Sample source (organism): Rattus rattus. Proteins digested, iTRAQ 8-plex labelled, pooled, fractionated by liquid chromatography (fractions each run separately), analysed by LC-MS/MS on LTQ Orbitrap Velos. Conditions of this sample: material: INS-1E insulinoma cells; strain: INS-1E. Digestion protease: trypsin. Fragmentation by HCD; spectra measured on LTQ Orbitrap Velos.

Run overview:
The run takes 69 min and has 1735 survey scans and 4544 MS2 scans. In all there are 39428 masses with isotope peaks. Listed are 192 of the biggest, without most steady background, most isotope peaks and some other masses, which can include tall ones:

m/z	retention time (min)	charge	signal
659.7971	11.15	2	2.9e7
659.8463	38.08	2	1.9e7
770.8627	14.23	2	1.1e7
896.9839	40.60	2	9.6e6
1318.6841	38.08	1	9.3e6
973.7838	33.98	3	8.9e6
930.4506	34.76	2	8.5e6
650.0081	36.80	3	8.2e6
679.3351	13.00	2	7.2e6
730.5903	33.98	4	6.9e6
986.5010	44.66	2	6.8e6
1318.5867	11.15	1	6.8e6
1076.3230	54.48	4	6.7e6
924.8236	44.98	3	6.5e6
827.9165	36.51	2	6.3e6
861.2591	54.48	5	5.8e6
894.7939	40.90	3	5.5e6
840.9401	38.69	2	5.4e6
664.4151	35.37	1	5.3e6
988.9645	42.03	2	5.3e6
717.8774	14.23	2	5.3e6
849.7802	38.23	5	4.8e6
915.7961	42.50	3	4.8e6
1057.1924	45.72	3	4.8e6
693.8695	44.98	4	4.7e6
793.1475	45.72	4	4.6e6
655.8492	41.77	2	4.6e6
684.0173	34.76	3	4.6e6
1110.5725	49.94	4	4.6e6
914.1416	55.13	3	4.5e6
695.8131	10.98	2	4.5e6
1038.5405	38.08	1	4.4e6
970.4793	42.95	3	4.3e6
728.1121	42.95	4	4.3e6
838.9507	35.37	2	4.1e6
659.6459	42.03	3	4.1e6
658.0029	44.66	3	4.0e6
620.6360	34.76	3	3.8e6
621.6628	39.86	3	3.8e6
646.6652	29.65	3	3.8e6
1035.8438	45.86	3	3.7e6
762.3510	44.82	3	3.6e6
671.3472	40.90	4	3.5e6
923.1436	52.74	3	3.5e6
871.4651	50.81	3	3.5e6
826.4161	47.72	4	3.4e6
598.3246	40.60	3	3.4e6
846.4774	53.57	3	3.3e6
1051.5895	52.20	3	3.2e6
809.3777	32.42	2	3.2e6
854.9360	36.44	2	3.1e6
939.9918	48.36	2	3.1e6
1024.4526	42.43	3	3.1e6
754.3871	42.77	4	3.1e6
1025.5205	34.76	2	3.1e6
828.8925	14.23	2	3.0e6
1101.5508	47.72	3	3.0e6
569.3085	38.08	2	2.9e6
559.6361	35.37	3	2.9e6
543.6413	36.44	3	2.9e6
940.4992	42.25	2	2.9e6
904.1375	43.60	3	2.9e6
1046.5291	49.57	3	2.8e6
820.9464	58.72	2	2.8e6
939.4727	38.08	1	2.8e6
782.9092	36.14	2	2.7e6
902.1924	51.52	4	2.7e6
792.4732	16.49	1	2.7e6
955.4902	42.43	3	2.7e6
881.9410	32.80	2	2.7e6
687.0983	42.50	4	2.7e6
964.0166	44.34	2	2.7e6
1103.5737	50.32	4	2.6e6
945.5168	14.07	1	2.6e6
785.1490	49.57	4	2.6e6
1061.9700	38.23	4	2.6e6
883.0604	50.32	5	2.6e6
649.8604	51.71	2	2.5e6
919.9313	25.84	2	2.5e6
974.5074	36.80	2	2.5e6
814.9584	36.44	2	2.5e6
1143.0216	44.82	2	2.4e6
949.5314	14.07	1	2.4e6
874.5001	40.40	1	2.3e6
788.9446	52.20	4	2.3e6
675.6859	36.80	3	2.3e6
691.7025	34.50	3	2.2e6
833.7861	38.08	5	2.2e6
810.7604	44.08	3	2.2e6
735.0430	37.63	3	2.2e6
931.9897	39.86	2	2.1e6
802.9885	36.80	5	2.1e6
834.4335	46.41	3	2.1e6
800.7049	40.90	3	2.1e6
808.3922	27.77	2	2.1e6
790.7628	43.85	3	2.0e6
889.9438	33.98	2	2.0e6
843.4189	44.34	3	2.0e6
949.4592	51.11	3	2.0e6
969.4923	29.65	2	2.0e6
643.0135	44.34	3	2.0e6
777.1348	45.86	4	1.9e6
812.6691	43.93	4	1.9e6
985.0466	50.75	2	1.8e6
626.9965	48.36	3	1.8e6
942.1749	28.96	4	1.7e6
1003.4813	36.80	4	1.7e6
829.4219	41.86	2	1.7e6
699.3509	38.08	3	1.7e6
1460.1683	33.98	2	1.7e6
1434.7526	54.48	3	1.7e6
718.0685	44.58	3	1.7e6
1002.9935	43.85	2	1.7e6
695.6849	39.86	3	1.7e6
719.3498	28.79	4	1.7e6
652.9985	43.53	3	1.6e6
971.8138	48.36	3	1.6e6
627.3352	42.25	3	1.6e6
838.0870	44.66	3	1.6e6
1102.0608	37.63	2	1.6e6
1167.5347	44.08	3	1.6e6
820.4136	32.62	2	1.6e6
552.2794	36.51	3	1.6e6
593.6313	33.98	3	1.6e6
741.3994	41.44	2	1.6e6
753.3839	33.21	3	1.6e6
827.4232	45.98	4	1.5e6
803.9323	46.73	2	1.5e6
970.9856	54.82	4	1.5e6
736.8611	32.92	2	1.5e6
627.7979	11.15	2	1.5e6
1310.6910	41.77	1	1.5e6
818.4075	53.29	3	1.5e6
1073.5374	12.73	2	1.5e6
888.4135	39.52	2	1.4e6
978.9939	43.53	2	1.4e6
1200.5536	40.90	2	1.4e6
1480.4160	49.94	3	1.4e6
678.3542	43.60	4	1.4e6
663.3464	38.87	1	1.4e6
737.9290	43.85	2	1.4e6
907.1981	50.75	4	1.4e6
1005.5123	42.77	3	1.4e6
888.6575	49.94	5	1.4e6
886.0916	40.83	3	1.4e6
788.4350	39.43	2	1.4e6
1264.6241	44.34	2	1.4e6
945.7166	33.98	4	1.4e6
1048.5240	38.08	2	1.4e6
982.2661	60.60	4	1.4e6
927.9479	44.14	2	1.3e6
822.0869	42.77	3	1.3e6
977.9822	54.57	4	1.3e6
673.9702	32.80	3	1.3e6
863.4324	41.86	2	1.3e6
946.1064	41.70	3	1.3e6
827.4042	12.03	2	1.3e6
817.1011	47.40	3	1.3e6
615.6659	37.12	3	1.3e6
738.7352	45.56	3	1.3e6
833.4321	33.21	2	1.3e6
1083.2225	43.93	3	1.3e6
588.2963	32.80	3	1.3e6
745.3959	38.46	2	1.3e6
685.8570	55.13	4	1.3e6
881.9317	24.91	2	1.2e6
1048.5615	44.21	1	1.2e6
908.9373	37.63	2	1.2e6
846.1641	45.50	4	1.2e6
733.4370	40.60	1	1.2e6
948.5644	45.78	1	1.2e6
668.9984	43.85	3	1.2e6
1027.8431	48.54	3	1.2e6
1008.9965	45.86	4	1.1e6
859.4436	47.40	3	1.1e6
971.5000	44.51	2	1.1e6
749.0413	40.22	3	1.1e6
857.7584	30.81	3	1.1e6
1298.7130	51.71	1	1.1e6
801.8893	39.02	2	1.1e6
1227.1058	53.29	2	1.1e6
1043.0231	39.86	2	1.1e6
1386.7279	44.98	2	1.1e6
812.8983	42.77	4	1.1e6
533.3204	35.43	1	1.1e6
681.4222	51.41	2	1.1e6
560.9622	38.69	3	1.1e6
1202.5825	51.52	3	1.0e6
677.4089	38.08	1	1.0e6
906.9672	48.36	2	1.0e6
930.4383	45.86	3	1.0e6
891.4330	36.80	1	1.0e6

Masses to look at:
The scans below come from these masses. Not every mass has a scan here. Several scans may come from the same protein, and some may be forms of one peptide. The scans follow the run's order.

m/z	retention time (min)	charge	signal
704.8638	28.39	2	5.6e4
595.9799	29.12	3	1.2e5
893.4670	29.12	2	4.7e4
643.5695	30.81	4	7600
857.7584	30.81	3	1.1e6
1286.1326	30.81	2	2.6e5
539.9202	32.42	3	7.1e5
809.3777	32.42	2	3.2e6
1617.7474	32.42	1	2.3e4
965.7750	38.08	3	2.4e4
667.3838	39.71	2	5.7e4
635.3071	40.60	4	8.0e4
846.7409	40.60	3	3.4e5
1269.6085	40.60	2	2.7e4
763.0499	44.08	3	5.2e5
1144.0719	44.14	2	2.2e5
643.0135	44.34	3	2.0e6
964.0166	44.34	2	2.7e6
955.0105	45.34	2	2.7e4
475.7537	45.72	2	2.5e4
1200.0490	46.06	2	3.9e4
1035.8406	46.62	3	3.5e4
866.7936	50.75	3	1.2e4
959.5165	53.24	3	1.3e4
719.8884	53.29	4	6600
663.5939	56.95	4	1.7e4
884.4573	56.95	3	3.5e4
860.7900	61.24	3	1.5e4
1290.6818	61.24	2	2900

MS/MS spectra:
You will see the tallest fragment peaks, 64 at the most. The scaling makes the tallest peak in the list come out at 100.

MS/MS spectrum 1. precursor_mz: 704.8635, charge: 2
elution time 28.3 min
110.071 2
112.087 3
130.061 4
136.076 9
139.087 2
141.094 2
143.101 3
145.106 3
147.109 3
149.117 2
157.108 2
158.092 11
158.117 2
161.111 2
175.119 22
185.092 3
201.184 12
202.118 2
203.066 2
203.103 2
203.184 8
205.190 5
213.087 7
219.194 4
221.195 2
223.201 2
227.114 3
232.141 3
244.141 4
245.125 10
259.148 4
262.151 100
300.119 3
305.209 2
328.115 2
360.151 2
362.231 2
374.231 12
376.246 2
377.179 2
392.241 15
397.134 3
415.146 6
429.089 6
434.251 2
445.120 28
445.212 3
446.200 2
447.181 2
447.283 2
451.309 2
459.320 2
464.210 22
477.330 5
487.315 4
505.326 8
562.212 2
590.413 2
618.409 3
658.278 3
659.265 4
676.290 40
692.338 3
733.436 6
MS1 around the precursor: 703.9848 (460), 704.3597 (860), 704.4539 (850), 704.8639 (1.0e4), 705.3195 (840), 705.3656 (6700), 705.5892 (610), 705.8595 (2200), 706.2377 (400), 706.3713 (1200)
Suggested sequence: (itraq8)-SLIDPDSDSR [99%]
Fragment assignments: 112.087 -> imm. R-NH3, 157.108 -> y1-H2O, 158.092 -> y1-NH3, 175.119 -> y1, 185.092 -> internal DP-CO, 203.066 -> internal DS, 213.087 -> internal DP, 244.141 -> y2-H2O, 245.125 -> y2-NH3, 262.151 -> y2, 300.119 -> internal PDS, 305.209 -> intact tag, 328.115 -> internal DPD, 360.151 -> y3-NH3, 377.179 -> y3, 392.241 -> b1, 415.146 -> internal DPDS, 446.200 -> y4-H2O, 447.181 -> y4-NH3, 464.210 -> y4, 477.330 -> a2, 487.315 -> b2-H2O, 505.326 -> b2, 562.212 -> y5-NH3, 590.413 -> a3, 618.409 -> b3, 658.278 -> y6-H2O, 659.265 -> y6-NH3, 676.290 -> y6, 733.436 -> b4

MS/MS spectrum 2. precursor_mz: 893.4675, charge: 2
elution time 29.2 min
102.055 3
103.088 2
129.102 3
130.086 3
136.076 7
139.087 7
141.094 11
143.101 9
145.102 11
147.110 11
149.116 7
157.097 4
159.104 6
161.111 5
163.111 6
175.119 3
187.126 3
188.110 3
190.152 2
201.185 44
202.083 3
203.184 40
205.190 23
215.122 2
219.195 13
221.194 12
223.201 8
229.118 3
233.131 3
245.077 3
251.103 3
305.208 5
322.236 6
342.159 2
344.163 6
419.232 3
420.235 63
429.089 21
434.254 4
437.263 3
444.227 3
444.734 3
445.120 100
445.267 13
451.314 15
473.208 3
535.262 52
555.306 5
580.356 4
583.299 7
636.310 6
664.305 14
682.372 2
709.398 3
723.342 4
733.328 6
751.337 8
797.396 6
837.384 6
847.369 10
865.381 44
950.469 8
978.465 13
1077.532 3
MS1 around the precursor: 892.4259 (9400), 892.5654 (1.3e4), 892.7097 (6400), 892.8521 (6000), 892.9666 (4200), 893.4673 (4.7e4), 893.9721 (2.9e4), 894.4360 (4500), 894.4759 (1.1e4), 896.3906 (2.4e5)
Suggested sequence: (itraq8)-DDESNLVEEK(itraq8) [99%]
Fragment assignments: 102.055 -> imm. E, 305.208 -> intact tag, 420.235 -> b1, 451.314 -> y1, 535.262 -> b2, 580.356 -> y2, 636.310 -> a3, 664.305 -> b3, 709.398 -> y3, 723.342 -> a4, 733.328 -> b4-H2O, 751.337 -> b4, 837.384 -> a5, 847.369 -> b5-H2O, 865.381 -> b5, 950.469 -> a6, 978.465 -> b6, 1077.532 -> b7

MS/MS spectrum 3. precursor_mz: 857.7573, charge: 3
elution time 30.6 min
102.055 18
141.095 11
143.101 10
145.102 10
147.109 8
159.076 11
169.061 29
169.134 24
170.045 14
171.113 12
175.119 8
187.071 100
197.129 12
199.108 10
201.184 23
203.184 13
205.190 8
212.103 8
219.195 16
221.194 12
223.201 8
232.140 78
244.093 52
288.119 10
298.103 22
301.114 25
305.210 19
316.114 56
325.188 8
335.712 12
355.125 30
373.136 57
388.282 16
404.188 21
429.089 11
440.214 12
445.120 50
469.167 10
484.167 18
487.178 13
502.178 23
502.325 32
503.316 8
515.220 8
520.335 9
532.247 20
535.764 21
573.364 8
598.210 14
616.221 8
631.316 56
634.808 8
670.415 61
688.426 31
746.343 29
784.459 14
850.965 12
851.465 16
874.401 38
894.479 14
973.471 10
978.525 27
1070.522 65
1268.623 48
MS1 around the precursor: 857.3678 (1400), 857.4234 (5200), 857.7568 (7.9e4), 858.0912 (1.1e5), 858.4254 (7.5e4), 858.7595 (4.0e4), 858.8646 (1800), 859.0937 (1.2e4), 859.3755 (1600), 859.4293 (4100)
Suggested sequence: (ac)-SGEGENPASK(itraq8)PTPVQDVQGDGR [99%]
Fragment assignments: 102.055 -> a1, 159.076 -> a2, 169.061 -> b2-H2O, 169.134 -> internal PV-CO, 171.113 -> internal PT-CO, 175.119 -> y1, 187.071 -> b2, 197.129 -> internal PV, 199.108 -> internal PT, 212.103 -> internal NP, 232.140 -> y2, 244.093 -> internal EN, 288.119 -> a3, 298.103 -> b3-H2O, 301.114 -> internal GEN, 305.210 -> intact tag, 316.114 -> b3, 325.188 -> internal PVQ, 355.125 -> b4-H2O, 373.136 -> b4, 404.188 -> y4, 440.214 -> internal PVQD, 484.167 -> b5-H2O, 502.178 -> b5, 502.325 -> internal SK(itraq8)-H2O, 515.220 -> y5-NH3, 520.335 -> internal SK(itraq8), 532.247 -> y5, 535.764 -> y10^2+, 598.210 -> b6-H2O, 616.221 -> b6, 631.316 -> y6, 688.426 -> internal PASK(itraq8), 746.343 -> y7, 850.965 -> y13^2+, 851.465 -> y13^2+ 13C, 874.401 -> y8, 894.479 -> y14^2+, 973.471 -> y9, 978.525 -> y16^2+, 1070.522 -> y10, 1268.623 -> y12

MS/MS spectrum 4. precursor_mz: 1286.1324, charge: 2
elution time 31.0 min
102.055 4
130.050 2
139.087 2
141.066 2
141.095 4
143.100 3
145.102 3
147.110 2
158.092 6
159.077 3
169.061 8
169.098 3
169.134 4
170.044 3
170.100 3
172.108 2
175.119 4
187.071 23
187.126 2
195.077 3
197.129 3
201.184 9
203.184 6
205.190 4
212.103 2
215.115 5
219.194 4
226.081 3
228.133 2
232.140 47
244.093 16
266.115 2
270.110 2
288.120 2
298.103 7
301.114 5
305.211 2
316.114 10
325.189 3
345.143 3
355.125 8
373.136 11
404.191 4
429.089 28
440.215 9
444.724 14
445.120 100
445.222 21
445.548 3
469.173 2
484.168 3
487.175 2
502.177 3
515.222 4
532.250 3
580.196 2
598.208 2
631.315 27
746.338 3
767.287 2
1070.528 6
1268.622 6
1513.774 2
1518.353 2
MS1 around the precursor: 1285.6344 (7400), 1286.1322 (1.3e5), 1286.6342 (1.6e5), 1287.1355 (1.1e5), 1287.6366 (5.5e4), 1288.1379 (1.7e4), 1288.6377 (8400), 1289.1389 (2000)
The same neutral mass as scan 3, at another charge and at about the same time. Recurring here: scan 3's y1, y2, y4, y5, y6, y7, y10 and y12.
Suggested sequence: (ac)-SGEGENPASK(itraq8)PTPVQDVQGDGR [99%]
Fragment assignments: 102.055 -> a1, 130.050 -> b1, 158.092 -> y1-NH3, 159.077 -> a2, 169.061 -> b2-H2O, 169.098 -> internal PA, 169.134 -> internal PV-CO, 175.119 -> y1, 187.071 -> b2, 197.129 -> internal PV, 212.103 -> internal NP, 215.115 -> y2-NH3, 226.081 -> internal EN-H2O, 228.133 -> internal VQ, 232.140 -> y2, 244.093 -> internal EN, 288.120 -> a3, 298.103 -> b3-H2O, 301.114 -> internal GEN, 305.211 -> intact tag, 316.114 -> b3, 325.189 -> internal PVQ, 345.143 -> a4, 355.125 -> b4-H2O, 373.136 -> b4, 404.191 -> y4, 440.215 -> internal PVQD, 484.168 -> b5-H2O, 502.177 -> b5, 515.222 -> y5-NH3, 532.250 -> y5, 598.208 -> b6-H2O, 631.315 -> y6, 746.338 -> y7, 767.287 -> b8-NH3, 1070.528 -> y10, 1268.622 -> y12

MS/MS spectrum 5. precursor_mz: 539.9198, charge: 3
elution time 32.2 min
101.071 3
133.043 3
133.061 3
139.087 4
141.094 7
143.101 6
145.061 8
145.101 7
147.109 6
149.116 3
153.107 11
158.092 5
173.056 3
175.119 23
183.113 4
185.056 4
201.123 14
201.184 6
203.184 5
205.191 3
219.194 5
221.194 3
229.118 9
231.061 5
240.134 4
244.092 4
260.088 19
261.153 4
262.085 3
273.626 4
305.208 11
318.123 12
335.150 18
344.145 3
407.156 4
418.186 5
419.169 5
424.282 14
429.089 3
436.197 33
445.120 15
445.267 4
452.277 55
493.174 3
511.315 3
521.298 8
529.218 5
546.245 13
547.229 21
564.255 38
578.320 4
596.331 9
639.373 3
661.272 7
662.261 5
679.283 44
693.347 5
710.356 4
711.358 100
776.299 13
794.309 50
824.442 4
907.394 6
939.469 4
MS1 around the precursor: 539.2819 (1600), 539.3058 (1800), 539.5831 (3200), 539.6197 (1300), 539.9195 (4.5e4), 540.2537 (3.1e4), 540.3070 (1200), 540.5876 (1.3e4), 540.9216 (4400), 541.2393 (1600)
Suggested sequence: (itraq8)-FSGDLDDQTC(cam)R [99%]
Fragment assignments: 101.071 -> imm. Q, 133.043 -> imm. C(cam), 145.061 -> internal SG, 158.092 -> y1-NH3, 173.056 -> internal GD, 175.119 -> y1, 201.123 -> internal DL-CO, 229.118 -> internal DL, 231.061 -> internal DD, 244.092 -> internal DQ, 260.088 -> internal SGD, 262.085 -> internal TC(cam), 273.626 -> y4-H2O^2+, 305.208 -> intact tag, 318.123 -> y2-NH3, 335.150 -> y2, 344.145 -> internal DLD, 418.186 -> y3-H2O, 419.169 -> y3-NH3, 424.282 -> a1, 436.197 -> y3, 452.277 -> b1, 511.315 -> a2, 521.298 -> b2-H2O, 546.245 -> y4-H2O, 547.229 -> y4-NH3, 564.255 -> y4, 578.320 -> b3-H2O, 596.331 -> b3, 661.272 -> y5-H2O, 662.261 -> y5-NH3, 679.283 -> y5, 693.347 -> b4-H2O, 711.358 -> b4, 776.299 -> y6-H2O, 794.309 -> y6, 824.442 -> b5, 907.394 -> y7, 939.469 -> b6

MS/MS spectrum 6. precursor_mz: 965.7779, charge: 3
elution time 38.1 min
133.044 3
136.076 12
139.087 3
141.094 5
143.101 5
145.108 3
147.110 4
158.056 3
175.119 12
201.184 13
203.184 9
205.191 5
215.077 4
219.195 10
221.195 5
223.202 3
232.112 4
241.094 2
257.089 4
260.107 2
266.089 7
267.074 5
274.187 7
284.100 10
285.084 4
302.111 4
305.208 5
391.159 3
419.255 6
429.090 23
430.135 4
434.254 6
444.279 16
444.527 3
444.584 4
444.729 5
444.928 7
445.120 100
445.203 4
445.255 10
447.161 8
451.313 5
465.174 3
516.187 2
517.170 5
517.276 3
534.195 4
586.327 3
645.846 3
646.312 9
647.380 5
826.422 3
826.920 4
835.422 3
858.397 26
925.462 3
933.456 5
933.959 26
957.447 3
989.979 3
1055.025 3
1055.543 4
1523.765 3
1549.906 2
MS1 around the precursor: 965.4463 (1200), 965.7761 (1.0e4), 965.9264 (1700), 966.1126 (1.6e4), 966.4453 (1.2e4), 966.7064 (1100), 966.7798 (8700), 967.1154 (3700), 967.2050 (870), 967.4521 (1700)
Suggested sequence: none found

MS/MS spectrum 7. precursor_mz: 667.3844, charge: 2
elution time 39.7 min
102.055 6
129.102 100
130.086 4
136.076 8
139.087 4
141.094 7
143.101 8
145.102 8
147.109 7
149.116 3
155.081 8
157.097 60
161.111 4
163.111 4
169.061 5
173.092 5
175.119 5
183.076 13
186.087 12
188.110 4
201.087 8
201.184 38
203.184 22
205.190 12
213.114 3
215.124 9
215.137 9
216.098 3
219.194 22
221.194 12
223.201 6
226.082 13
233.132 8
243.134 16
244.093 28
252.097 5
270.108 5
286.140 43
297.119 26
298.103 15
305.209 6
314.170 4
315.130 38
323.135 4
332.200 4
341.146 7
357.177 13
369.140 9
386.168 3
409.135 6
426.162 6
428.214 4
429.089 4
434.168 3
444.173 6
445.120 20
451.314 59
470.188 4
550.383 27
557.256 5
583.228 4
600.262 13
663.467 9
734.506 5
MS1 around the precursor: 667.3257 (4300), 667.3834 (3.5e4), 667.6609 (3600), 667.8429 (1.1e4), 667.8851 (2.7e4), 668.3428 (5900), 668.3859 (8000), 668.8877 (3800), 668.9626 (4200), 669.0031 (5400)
Suggested sequence: none found

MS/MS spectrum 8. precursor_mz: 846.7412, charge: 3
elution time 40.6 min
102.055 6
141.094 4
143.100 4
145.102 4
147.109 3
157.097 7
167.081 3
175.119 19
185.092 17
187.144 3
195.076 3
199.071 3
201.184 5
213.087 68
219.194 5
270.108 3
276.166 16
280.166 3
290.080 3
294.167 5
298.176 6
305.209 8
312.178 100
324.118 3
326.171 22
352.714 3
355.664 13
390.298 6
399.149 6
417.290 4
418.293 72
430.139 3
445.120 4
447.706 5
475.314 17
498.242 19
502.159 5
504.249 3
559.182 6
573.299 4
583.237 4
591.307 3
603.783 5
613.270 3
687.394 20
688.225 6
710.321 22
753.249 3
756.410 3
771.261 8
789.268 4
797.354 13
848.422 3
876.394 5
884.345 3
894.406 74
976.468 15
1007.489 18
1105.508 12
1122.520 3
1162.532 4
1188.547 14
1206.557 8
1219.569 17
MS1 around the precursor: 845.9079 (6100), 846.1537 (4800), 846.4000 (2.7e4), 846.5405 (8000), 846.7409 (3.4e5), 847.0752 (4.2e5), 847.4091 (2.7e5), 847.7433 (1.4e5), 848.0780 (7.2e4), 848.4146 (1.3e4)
Suggested sequence: (itraq8)-IGPDC(cam)EETLPDLPSPDADHR [99%]
Fragment assignments: 102.055 -> imm. E, 157.097 -> internal PS-CO, 167.081 -> internal PS-H2O, 175.119 -> y1, 185.092 -> internal PS, 213.087 -> internal PD, 270.108 -> internal GPD, 280.166 -> internal LPS-H2O, 290.080 -> internal C(cam)E, 294.167 -> y2-H2O, 298.176 -> internal LPS, 305.209 -> intact tag, 312.178 -> y2, 326.171 -> internal LPD, 355.664 -> y6^2+, 390.298 -> a1, 399.149 -> internal PDAD, 418.293 -> b1, 430.139 -> internal GPDC(cam), 447.706 -> y8^2+, 475.314 -> b2, 498.242 -> y4, 502.159 -> internal PDC(cam)E, 504.249 -> y9^2+, 583.237 -> internal PSPDAD, 613.270 -> y5, 687.394 -> b4, 710.321 -> y6, 797.354 -> y7, 876.394 -> y8-H2O, 894.406 -> y8, 976.468 -> b6, 1007.489 -> y9, 1105.508 -> b7, 1122.520 -> y10, 1188.547 -> b8-H2O, 1206.557 -> b8, 1219.569 -> y11

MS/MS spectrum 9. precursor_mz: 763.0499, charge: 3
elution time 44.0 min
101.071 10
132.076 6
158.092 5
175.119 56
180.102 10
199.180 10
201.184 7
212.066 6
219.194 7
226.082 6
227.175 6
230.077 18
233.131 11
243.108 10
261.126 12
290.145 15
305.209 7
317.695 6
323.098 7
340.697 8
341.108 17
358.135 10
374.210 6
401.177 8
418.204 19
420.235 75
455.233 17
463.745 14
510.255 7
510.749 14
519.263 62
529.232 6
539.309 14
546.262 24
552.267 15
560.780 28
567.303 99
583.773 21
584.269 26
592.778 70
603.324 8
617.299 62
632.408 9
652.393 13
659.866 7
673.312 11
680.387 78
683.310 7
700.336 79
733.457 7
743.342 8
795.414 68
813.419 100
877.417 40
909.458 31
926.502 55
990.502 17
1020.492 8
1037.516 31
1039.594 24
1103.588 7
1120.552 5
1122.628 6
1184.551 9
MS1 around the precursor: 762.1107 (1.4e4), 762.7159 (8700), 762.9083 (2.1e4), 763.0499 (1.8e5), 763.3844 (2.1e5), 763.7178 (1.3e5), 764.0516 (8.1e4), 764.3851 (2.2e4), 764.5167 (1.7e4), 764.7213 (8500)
Suggested sequence: (itraq8)-DFIDNQM(ox)LLLM(ox)AQQDR [99%]
Fragment assignments: 101.071 -> imm. Q, 158.092 -> y1-NH3, 175.119 -> y1, 199.180 -> internal LL-CO, 227.175 -> internal LL, 230.077 -> internal DN, 233.131 -> internal M(ox)L-CO, 243.108 -> internal NQ, 261.126 -> internal M(ox)L, 290.145 -> y2, 305.209 -> intact tag, 358.135 -> internal DNQ, 374.210 -> internal M(ox)LL, 401.177 -> y3-NH3, 418.204 -> y3, 420.235 -> b1, 529.232 -> y4-NH3, 539.309 -> a2, 546.262 -> y4, 567.303 -> b2, 617.299 -> y5, 652.393 -> a3, 680.387 -> b3, 700.336 -> y6-CH4SO, 795.414 -> b4, 813.419 -> y7-CH4SO, 877.417 -> y7, 909.458 -> b5, 926.502 -> y8-CH4SO, 990.502 -> y8, 1020.492 -> b6-NH3, 1037.516 -> b6, 1039.594 -> y9-CH4SO, 1103.588 -> y9, 1120.552 -> b7-CH4SO, 1184.551 -> b7

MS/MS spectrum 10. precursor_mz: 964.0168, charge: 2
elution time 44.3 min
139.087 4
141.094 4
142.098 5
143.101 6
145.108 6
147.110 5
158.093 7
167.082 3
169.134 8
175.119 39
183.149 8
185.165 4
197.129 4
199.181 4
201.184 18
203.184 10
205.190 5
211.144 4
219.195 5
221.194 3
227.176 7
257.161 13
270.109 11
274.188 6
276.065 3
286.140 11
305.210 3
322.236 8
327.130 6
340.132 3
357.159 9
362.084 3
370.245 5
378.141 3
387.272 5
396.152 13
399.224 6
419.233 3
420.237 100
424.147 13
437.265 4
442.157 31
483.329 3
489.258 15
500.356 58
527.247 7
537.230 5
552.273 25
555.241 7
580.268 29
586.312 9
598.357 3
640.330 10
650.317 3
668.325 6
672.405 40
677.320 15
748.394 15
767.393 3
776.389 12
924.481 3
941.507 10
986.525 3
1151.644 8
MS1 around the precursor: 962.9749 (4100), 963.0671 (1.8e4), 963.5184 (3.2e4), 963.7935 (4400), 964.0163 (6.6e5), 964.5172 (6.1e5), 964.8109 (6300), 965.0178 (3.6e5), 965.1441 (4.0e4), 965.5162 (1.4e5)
Suggested sequence: (itraq8)-DC(cam)PVPLPGDGDLLVR [99%]
Fragment assignments: 158.093 -> y1-NH3, 169.134 -> internal PV-CO, 175.119 -> y1, 183.149 -> internal PL-CO, 197.129 -> internal PV, 199.181 -> internal LL-CO, 211.144 -> internal PL, 227.176 -> internal LL, 257.161 -> y2-NH3, 270.109 -> internal PGD, 274.188 -> y2, 286.140 -> internal GDL, 305.210 -> intact tag, 327.130 -> internal PGDG, 357.159 -> internal C(cam)PV, 370.245 -> y3-NH3, 387.272 -> y3, 399.224 -> internal GDLL, 420.237 -> b1, 442.157 -> internal PGDGD, 483.329 -> y4-NH3, 500.356 -> y4, 552.273 -> a2, 555.241 -> internal PGDGDL, 580.268 -> b2, 598.357 -> y5-NH3, 672.405 -> y6, 677.320 -> b3, 748.394 -> a4, 776.389 -> b4, 924.481 -> y9-NH3, 941.507 -> y9, 986.525 -> b6, 1151.644 -> y11

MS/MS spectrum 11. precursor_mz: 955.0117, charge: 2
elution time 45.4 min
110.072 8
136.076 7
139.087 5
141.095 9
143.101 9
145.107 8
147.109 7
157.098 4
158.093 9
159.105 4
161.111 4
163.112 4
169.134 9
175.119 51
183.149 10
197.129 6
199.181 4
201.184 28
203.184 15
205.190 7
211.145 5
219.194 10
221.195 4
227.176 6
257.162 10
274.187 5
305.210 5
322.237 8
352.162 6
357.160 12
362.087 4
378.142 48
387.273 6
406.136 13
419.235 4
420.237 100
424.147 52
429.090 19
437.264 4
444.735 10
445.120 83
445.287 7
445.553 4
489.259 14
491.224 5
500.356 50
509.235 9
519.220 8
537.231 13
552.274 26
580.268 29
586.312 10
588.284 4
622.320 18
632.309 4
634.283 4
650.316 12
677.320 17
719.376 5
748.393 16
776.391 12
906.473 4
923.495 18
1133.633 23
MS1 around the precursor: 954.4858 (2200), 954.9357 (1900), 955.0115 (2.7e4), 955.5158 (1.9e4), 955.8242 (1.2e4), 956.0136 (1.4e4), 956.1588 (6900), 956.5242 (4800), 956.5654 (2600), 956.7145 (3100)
Suggested sequence: (itraq8)-DC(cam)PVPLPGD(-h2o)GDLLVR [45%] or (itraq8)-DC(cam)PVPLPGDGD(-h2o)LLVR [45%]
Fragment assignments (top candidate): 158.093 -> y1-NH3, 175.119 -> y1, 257.162 -> y2-NH3, 274.187 -> y2, 305.210 -> intact tag, 357.160 -> internal C(cam)PV, 387.273 -> y3, 420.237 -> b1, 424.147 -> internal PGD(-h2o)GD, 500.356 -> y4, 537.231 -> internal PGD(-h2o)GDL, 552.274 -> a2, 580.268 -> b2, 677.320 -> b3, 748.393 -> a4, 776.391 -> b4, 906.473 -> y9-NH3, 923.495 -> y9, 1133.633 -> y11

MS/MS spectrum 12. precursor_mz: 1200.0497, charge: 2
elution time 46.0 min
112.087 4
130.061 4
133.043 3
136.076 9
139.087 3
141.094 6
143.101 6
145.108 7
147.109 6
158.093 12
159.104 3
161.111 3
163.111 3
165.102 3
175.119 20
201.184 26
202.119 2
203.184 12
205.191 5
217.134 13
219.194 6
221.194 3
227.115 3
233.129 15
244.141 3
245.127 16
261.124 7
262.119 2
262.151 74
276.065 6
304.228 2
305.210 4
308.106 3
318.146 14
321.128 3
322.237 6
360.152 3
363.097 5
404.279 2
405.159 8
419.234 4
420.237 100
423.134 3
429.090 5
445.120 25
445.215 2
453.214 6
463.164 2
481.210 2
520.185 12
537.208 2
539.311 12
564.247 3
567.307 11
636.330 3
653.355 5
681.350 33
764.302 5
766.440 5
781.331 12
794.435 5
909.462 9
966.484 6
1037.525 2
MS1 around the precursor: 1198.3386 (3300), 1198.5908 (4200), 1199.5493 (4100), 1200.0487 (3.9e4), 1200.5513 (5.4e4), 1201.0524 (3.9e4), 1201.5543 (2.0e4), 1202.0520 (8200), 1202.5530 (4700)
Suggested sequence: (itraq8)-DFNLDGAPYGYTPFC(cam)DSR [99%]
Fragment assignments: 112.087 -> imm. R-NH3, 133.043 -> imm. C(cam), 136.076 -> imm. Y, 158.093 -> y1-NH3, 175.119 -> y1, 233.129 -> internal PY-CO, 244.141 -> y2-H2O, 245.127 -> y2-NH3, 261.124 -> internal PY, 262.119 -> internal FN, 262.151 -> y2, 276.065 -> internal C(cam)D, 305.210 -> intact tag, 308.106 -> internal FC(cam), 318.146 -> internal PYG, 360.152 -> y3-NH3, 363.097 -> internal C(cam)DS, 405.159 -> internal PFC(cam), 420.237 -> b1, 423.134 -> internal FC(cam)D, 481.210 -> internal PYGY, 520.185 -> y4-NH3, 537.208 -> y4, 539.311 -> a2, 567.307 -> b2, 653.355 -> a3, 681.350 -> b3, 764.302 -> y6-NH3, 766.440 -> a4, 781.331 -> y6, 794.435 -> b4, 909.462 -> b5, 966.484 -> b6, 1037.525 -> b7

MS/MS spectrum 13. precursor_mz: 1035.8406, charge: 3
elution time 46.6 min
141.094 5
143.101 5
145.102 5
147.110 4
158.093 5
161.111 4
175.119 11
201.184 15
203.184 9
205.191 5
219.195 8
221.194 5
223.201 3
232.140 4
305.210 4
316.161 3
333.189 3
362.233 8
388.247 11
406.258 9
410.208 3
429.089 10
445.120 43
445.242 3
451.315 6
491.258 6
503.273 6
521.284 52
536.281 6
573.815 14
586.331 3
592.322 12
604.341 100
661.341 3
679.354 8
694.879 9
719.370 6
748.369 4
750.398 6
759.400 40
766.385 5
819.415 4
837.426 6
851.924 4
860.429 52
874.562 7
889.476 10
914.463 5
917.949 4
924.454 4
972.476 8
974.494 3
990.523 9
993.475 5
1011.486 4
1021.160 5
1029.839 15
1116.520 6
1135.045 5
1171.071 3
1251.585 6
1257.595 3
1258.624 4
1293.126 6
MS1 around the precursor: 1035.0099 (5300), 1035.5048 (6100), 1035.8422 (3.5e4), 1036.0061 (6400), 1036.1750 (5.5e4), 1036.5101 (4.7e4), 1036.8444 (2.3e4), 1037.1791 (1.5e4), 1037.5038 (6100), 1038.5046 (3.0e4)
Suggested sequence: (itraq8)-TDASSASSFLDSDELERTGIDLGTTGR [99%]
Fragment assignments: 158.093 -> y1-NH3, 175.119 -> y1, 232.140 -> y2, 305.210 -> intact tag, 316.161 -> y3-NH3, 333.189 -> y3, 406.258 -> b1, 445.242 -> y9^2+, 491.258 -> y5, 503.273 -> b2-H2O, 521.284 -> b2, 573.815 -> y11^2+, 586.331 -> y6-H2O, 592.322 -> b3, 604.341 -> y6, 661.341 -> b4-H2O, 679.354 -> b4, 694.879 -> y13^2+, 719.370 -> y7, 748.369 -> b5-H2O, 750.398 -> y14-H2O^2+, 759.400 -> y14^2+, 766.385 -> b5, 819.415 -> b6-H2O, 837.426 -> b6, 851.924 -> y16-NH3^2+, 860.429 -> y16^2+, 889.476 -> y9, 917.949 -> y17^2+, 924.454 -> b7, 974.494 -> y18^2+, 990.523 -> y10, 993.475 -> b8-H2O, 1011.486 -> b8, 1029.839 -> parent-H2O^3+, 1135.045 -> y21^2+, 1251.585 -> b21^2+, 1257.595 -> y24^2+, 1258.624 -> y12-NH3, 1293.126 -> y25^2+

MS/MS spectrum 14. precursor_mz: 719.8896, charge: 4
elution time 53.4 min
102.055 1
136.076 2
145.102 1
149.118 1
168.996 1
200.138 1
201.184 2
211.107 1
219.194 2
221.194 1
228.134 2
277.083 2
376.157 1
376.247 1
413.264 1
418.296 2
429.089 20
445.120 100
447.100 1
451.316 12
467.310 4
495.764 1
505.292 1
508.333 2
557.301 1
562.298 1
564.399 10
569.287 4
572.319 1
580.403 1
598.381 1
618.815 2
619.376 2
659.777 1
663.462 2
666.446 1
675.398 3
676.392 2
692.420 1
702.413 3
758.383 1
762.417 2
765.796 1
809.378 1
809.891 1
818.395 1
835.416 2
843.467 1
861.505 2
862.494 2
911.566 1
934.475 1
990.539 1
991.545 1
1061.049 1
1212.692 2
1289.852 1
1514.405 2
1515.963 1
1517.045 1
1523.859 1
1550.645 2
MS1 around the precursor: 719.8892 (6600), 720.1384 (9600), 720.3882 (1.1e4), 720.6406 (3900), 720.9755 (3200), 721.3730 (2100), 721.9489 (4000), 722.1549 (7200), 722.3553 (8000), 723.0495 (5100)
Suggested sequence: (itraq8)-AEGISVEM(ox)VVIEDDSAFTVLK(itraq8) [99%]
Fragment assignments: 102.055 -> imm. E, 376.247 -> b1, 451.316 -> y1, 505.292 -> b2, 562.298 -> b3, 564.399 -> y2, 663.462 -> y3, 675.398 -> b4, 676.392 -> b4 13C, 762.417 -> b5, 843.467 -> b6-H2O, 861.505 -> b6, 911.566 -> y5, 990.539 -> b7, 991.545 -> b7 13C, 1523.859 -> y11-H2O

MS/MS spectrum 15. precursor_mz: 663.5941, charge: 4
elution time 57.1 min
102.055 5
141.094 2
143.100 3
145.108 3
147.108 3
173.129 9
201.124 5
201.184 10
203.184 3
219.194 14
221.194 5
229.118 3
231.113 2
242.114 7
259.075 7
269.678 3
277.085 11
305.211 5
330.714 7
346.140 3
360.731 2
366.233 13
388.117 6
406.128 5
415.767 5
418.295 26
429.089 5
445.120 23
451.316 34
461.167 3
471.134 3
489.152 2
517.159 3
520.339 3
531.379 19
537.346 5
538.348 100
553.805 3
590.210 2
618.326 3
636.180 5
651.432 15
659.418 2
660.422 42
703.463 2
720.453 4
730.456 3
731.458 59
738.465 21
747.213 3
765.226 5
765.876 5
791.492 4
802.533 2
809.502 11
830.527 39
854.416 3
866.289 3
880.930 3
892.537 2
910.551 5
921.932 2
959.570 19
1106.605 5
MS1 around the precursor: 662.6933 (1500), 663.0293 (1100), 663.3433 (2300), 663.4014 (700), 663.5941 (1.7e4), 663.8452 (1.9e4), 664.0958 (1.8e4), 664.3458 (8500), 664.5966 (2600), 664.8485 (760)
Suggested sequence: (itraq8)-LLEAVEM(ox)EEDDFTASLSK(itraq8) [99%]
Fragment assignments: 102.055 -> imm. E, 173.129 -> internal SL-CO, 201.124 -> internal SL, 229.118 -> internal VE, 259.075 -> internal EM(ox)-H2O, 269.678 -> y2^2+, 277.085 -> internal EM(ox), 305.211 -> intact tag, 360.731 -> y4-H2O^2+, 388.117 -> internal EM(ox)E-H2O, 406.128 -> internal EM(ox)E, 418.295 -> b1, 451.316 -> y1, 489.152 -> internal EEDD, 520.339 -> y2-H2O, 531.379 -> b2, 538.348 -> y2, 651.432 -> y3, 660.422 -> b3, 703.463 -> a4, 720.453 -> y4-H2O, 731.458 -> b4, 738.465 -> y4, 791.492 -> y5-H2O, 802.533 -> a5, 809.502 -> y5, 830.527 -> b5, 892.537 -> y6-H2O, 910.551 -> y6, 959.570 -> b6, 1106.605 -> b7

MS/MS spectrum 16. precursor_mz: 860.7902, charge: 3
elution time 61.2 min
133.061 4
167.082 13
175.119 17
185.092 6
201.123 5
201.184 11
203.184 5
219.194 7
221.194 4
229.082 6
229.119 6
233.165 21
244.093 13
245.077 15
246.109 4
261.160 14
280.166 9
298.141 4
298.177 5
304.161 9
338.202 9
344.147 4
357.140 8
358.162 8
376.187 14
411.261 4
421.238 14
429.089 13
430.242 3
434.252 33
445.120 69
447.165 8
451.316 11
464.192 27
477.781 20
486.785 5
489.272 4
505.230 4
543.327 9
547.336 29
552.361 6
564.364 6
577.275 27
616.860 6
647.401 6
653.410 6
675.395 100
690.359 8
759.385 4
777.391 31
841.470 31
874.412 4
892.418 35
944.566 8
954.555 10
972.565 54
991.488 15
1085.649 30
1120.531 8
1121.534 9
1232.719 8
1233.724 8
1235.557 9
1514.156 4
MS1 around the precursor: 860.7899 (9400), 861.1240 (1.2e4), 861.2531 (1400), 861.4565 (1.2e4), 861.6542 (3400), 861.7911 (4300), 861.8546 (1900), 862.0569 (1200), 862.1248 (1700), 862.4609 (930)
Suggested sequence: (itraq8)-ELQPSIIFIDEVDSLLC(cam)ER [99%]
Fragment assignments: 167.082 -> internal PS-H2O, 175.119 -> y1, 185.092 -> internal PS, 201.123 -> internal SI, 229.119 -> internal ID, 233.165 -> internal IF-CO, 245.077 -> internal DE, 261.160 -> internal IF, 280.166 -> internal PSI-H2O, 298.177 -> internal PSI, 304.161 -> y2, 344.147 -> internal DEV, 358.162 -> internal IDE, 376.187 -> internal FID, 411.261 -> internal PSII, 434.252 -> b1, 447.165 -> y3-NH3, 464.192 -> y3, 489.272 -> internal IFID, 505.230 -> internal FIDE, 547.336 -> b2, 577.275 -> y4, 647.401 -> a3, 675.395 -> b3, 690.359 -> y5, 759.385 -> y6-H2O, 777.391 -> y6, 841.470 -> b5-H2O, 874.412 -> y7-H2O, 892.418 -> y7, 944.566 -> a6, 954.555 -> b6-H2O, 972.565 -> b6, 991.488 -> y8, 1085.649 -> b7, 1120.531 -> y9, 1121.534 -> y9 13C, 1232.719 -> b8, 1233.724 -> b8 13C, 1235.557 -> y10

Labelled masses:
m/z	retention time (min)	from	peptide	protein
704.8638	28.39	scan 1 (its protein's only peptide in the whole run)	(itraq8)-SLIDPDSDSR	Wwp1 (rests on one peptide)
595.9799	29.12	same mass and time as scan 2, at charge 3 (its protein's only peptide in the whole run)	(itraq8)-DDESNLVEEK(itraq8)	Klc1 (rests on one peptide)
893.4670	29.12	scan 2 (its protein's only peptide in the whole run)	(itraq8)-DDESNLVEEK(itraq8)	Klc1 (rests on one peptide)
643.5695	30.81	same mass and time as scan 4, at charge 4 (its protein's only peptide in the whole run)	(ac)-SGEGENPASK(itraq8)PTPVQDVQGDGR	Pafah1b3 (rests on one peptide)
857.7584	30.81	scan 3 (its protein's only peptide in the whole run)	(ac)-SGEGENPASK(itraq8)PTPVQDVQGDGR	Pafah1b3 (rests on one peptide)
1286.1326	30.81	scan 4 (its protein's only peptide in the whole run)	(ac)-SGEGENPASK(itraq8)PTPVQDVQGDGR	Pafah1b3 (rests on one peptide)
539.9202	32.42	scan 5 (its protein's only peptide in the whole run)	(itraq8)-FSGDLDDQTC(cam)R	Ssb (rests on one peptide)
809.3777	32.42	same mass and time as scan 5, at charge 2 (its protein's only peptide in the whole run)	(itraq8)-FSGDLDDQTC(cam)R	Ssb (rests on one peptide)
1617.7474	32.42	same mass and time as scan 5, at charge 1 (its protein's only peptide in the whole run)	(itraq8)-FSGDLDDQTC(cam)R	Ssb (rests on one peptide)
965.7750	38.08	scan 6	unknown	-
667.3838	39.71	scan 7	unknown	-
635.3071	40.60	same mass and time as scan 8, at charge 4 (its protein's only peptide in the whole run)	(itraq8)-IGPDC(cam)EETLPDLPSPDADHR	Zw10 (rests on one peptide)
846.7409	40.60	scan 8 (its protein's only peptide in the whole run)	(itraq8)-IGPDC(cam)EETLPDLPSPDADHR	Zw10 (rests on one peptide)
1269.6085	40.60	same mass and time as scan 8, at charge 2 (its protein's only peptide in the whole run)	(itraq8)-IGPDC(cam)EETLPDLPSPDADHR	Zw10 (rests on one peptide)
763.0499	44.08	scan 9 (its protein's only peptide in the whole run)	(itraq8)-DFIDNQM(ox)LLLM(ox)AQQDR	Ssh3 (rests on one peptide)
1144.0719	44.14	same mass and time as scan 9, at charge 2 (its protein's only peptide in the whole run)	(itraq8)-DFIDNQM(ox)LLLM(ox)AQQDR	Ssh3 (rests on one peptide)
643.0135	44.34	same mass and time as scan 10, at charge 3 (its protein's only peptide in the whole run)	(itraq8)-DC(cam)PVPLPGDGDLLVR	Ptgr3 (rests on one peptide)
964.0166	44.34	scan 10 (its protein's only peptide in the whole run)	(itraq8)-DC(cam)PVPLPGDGDLLVR	Ptgr3 (rests on one peptide)
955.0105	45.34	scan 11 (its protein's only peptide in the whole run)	(itraq8)-DC(cam)PVPLPGD(-h2o)GDLLVR (site uncertain)	Ptgr3 (rests on one peptide)
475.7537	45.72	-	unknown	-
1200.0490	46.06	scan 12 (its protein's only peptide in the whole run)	(itraq8)-DFNLDGAPYGYTPFC(cam)DSR	Uggt1 (rests on one peptide)
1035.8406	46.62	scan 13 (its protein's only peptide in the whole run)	(itraq8)-TDASSASSFLDSDELERTGIDLGTTGR	Rbm39 (rests on one peptide)
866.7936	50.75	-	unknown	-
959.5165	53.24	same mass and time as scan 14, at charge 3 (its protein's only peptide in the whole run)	(itraq8)-AEGISVEM(ox)VVIEDDSAFTVLK(itraq8)	Tkfc (rests on one peptide)
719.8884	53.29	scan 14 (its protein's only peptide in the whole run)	(itraq8)-AEGISVEM(ox)VVIEDDSAFTVLK(itraq8)	Tkfc (rests on one peptide)
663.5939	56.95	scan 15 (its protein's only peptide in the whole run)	(itraq8)-LLEAVEM(ox)EEDDFTASLSK(itraq8)	Cacna2d1 (rests on one peptide)
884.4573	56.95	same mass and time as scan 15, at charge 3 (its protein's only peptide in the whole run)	(itraq8)-LLEAVEM(ox)EEDDFTASLSK(itraq8)	Cacna2d1 (rests on one peptide)
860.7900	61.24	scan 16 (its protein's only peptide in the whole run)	(itraq8)-ELQPSIIFIDEVDSLLC(cam)ER	Spast (rests on one peptide)
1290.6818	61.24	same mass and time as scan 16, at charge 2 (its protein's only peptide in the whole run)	(itraq8)-ELQPSIIFIDEVDSLLC(cam)ER	Spast (rests on one peptide)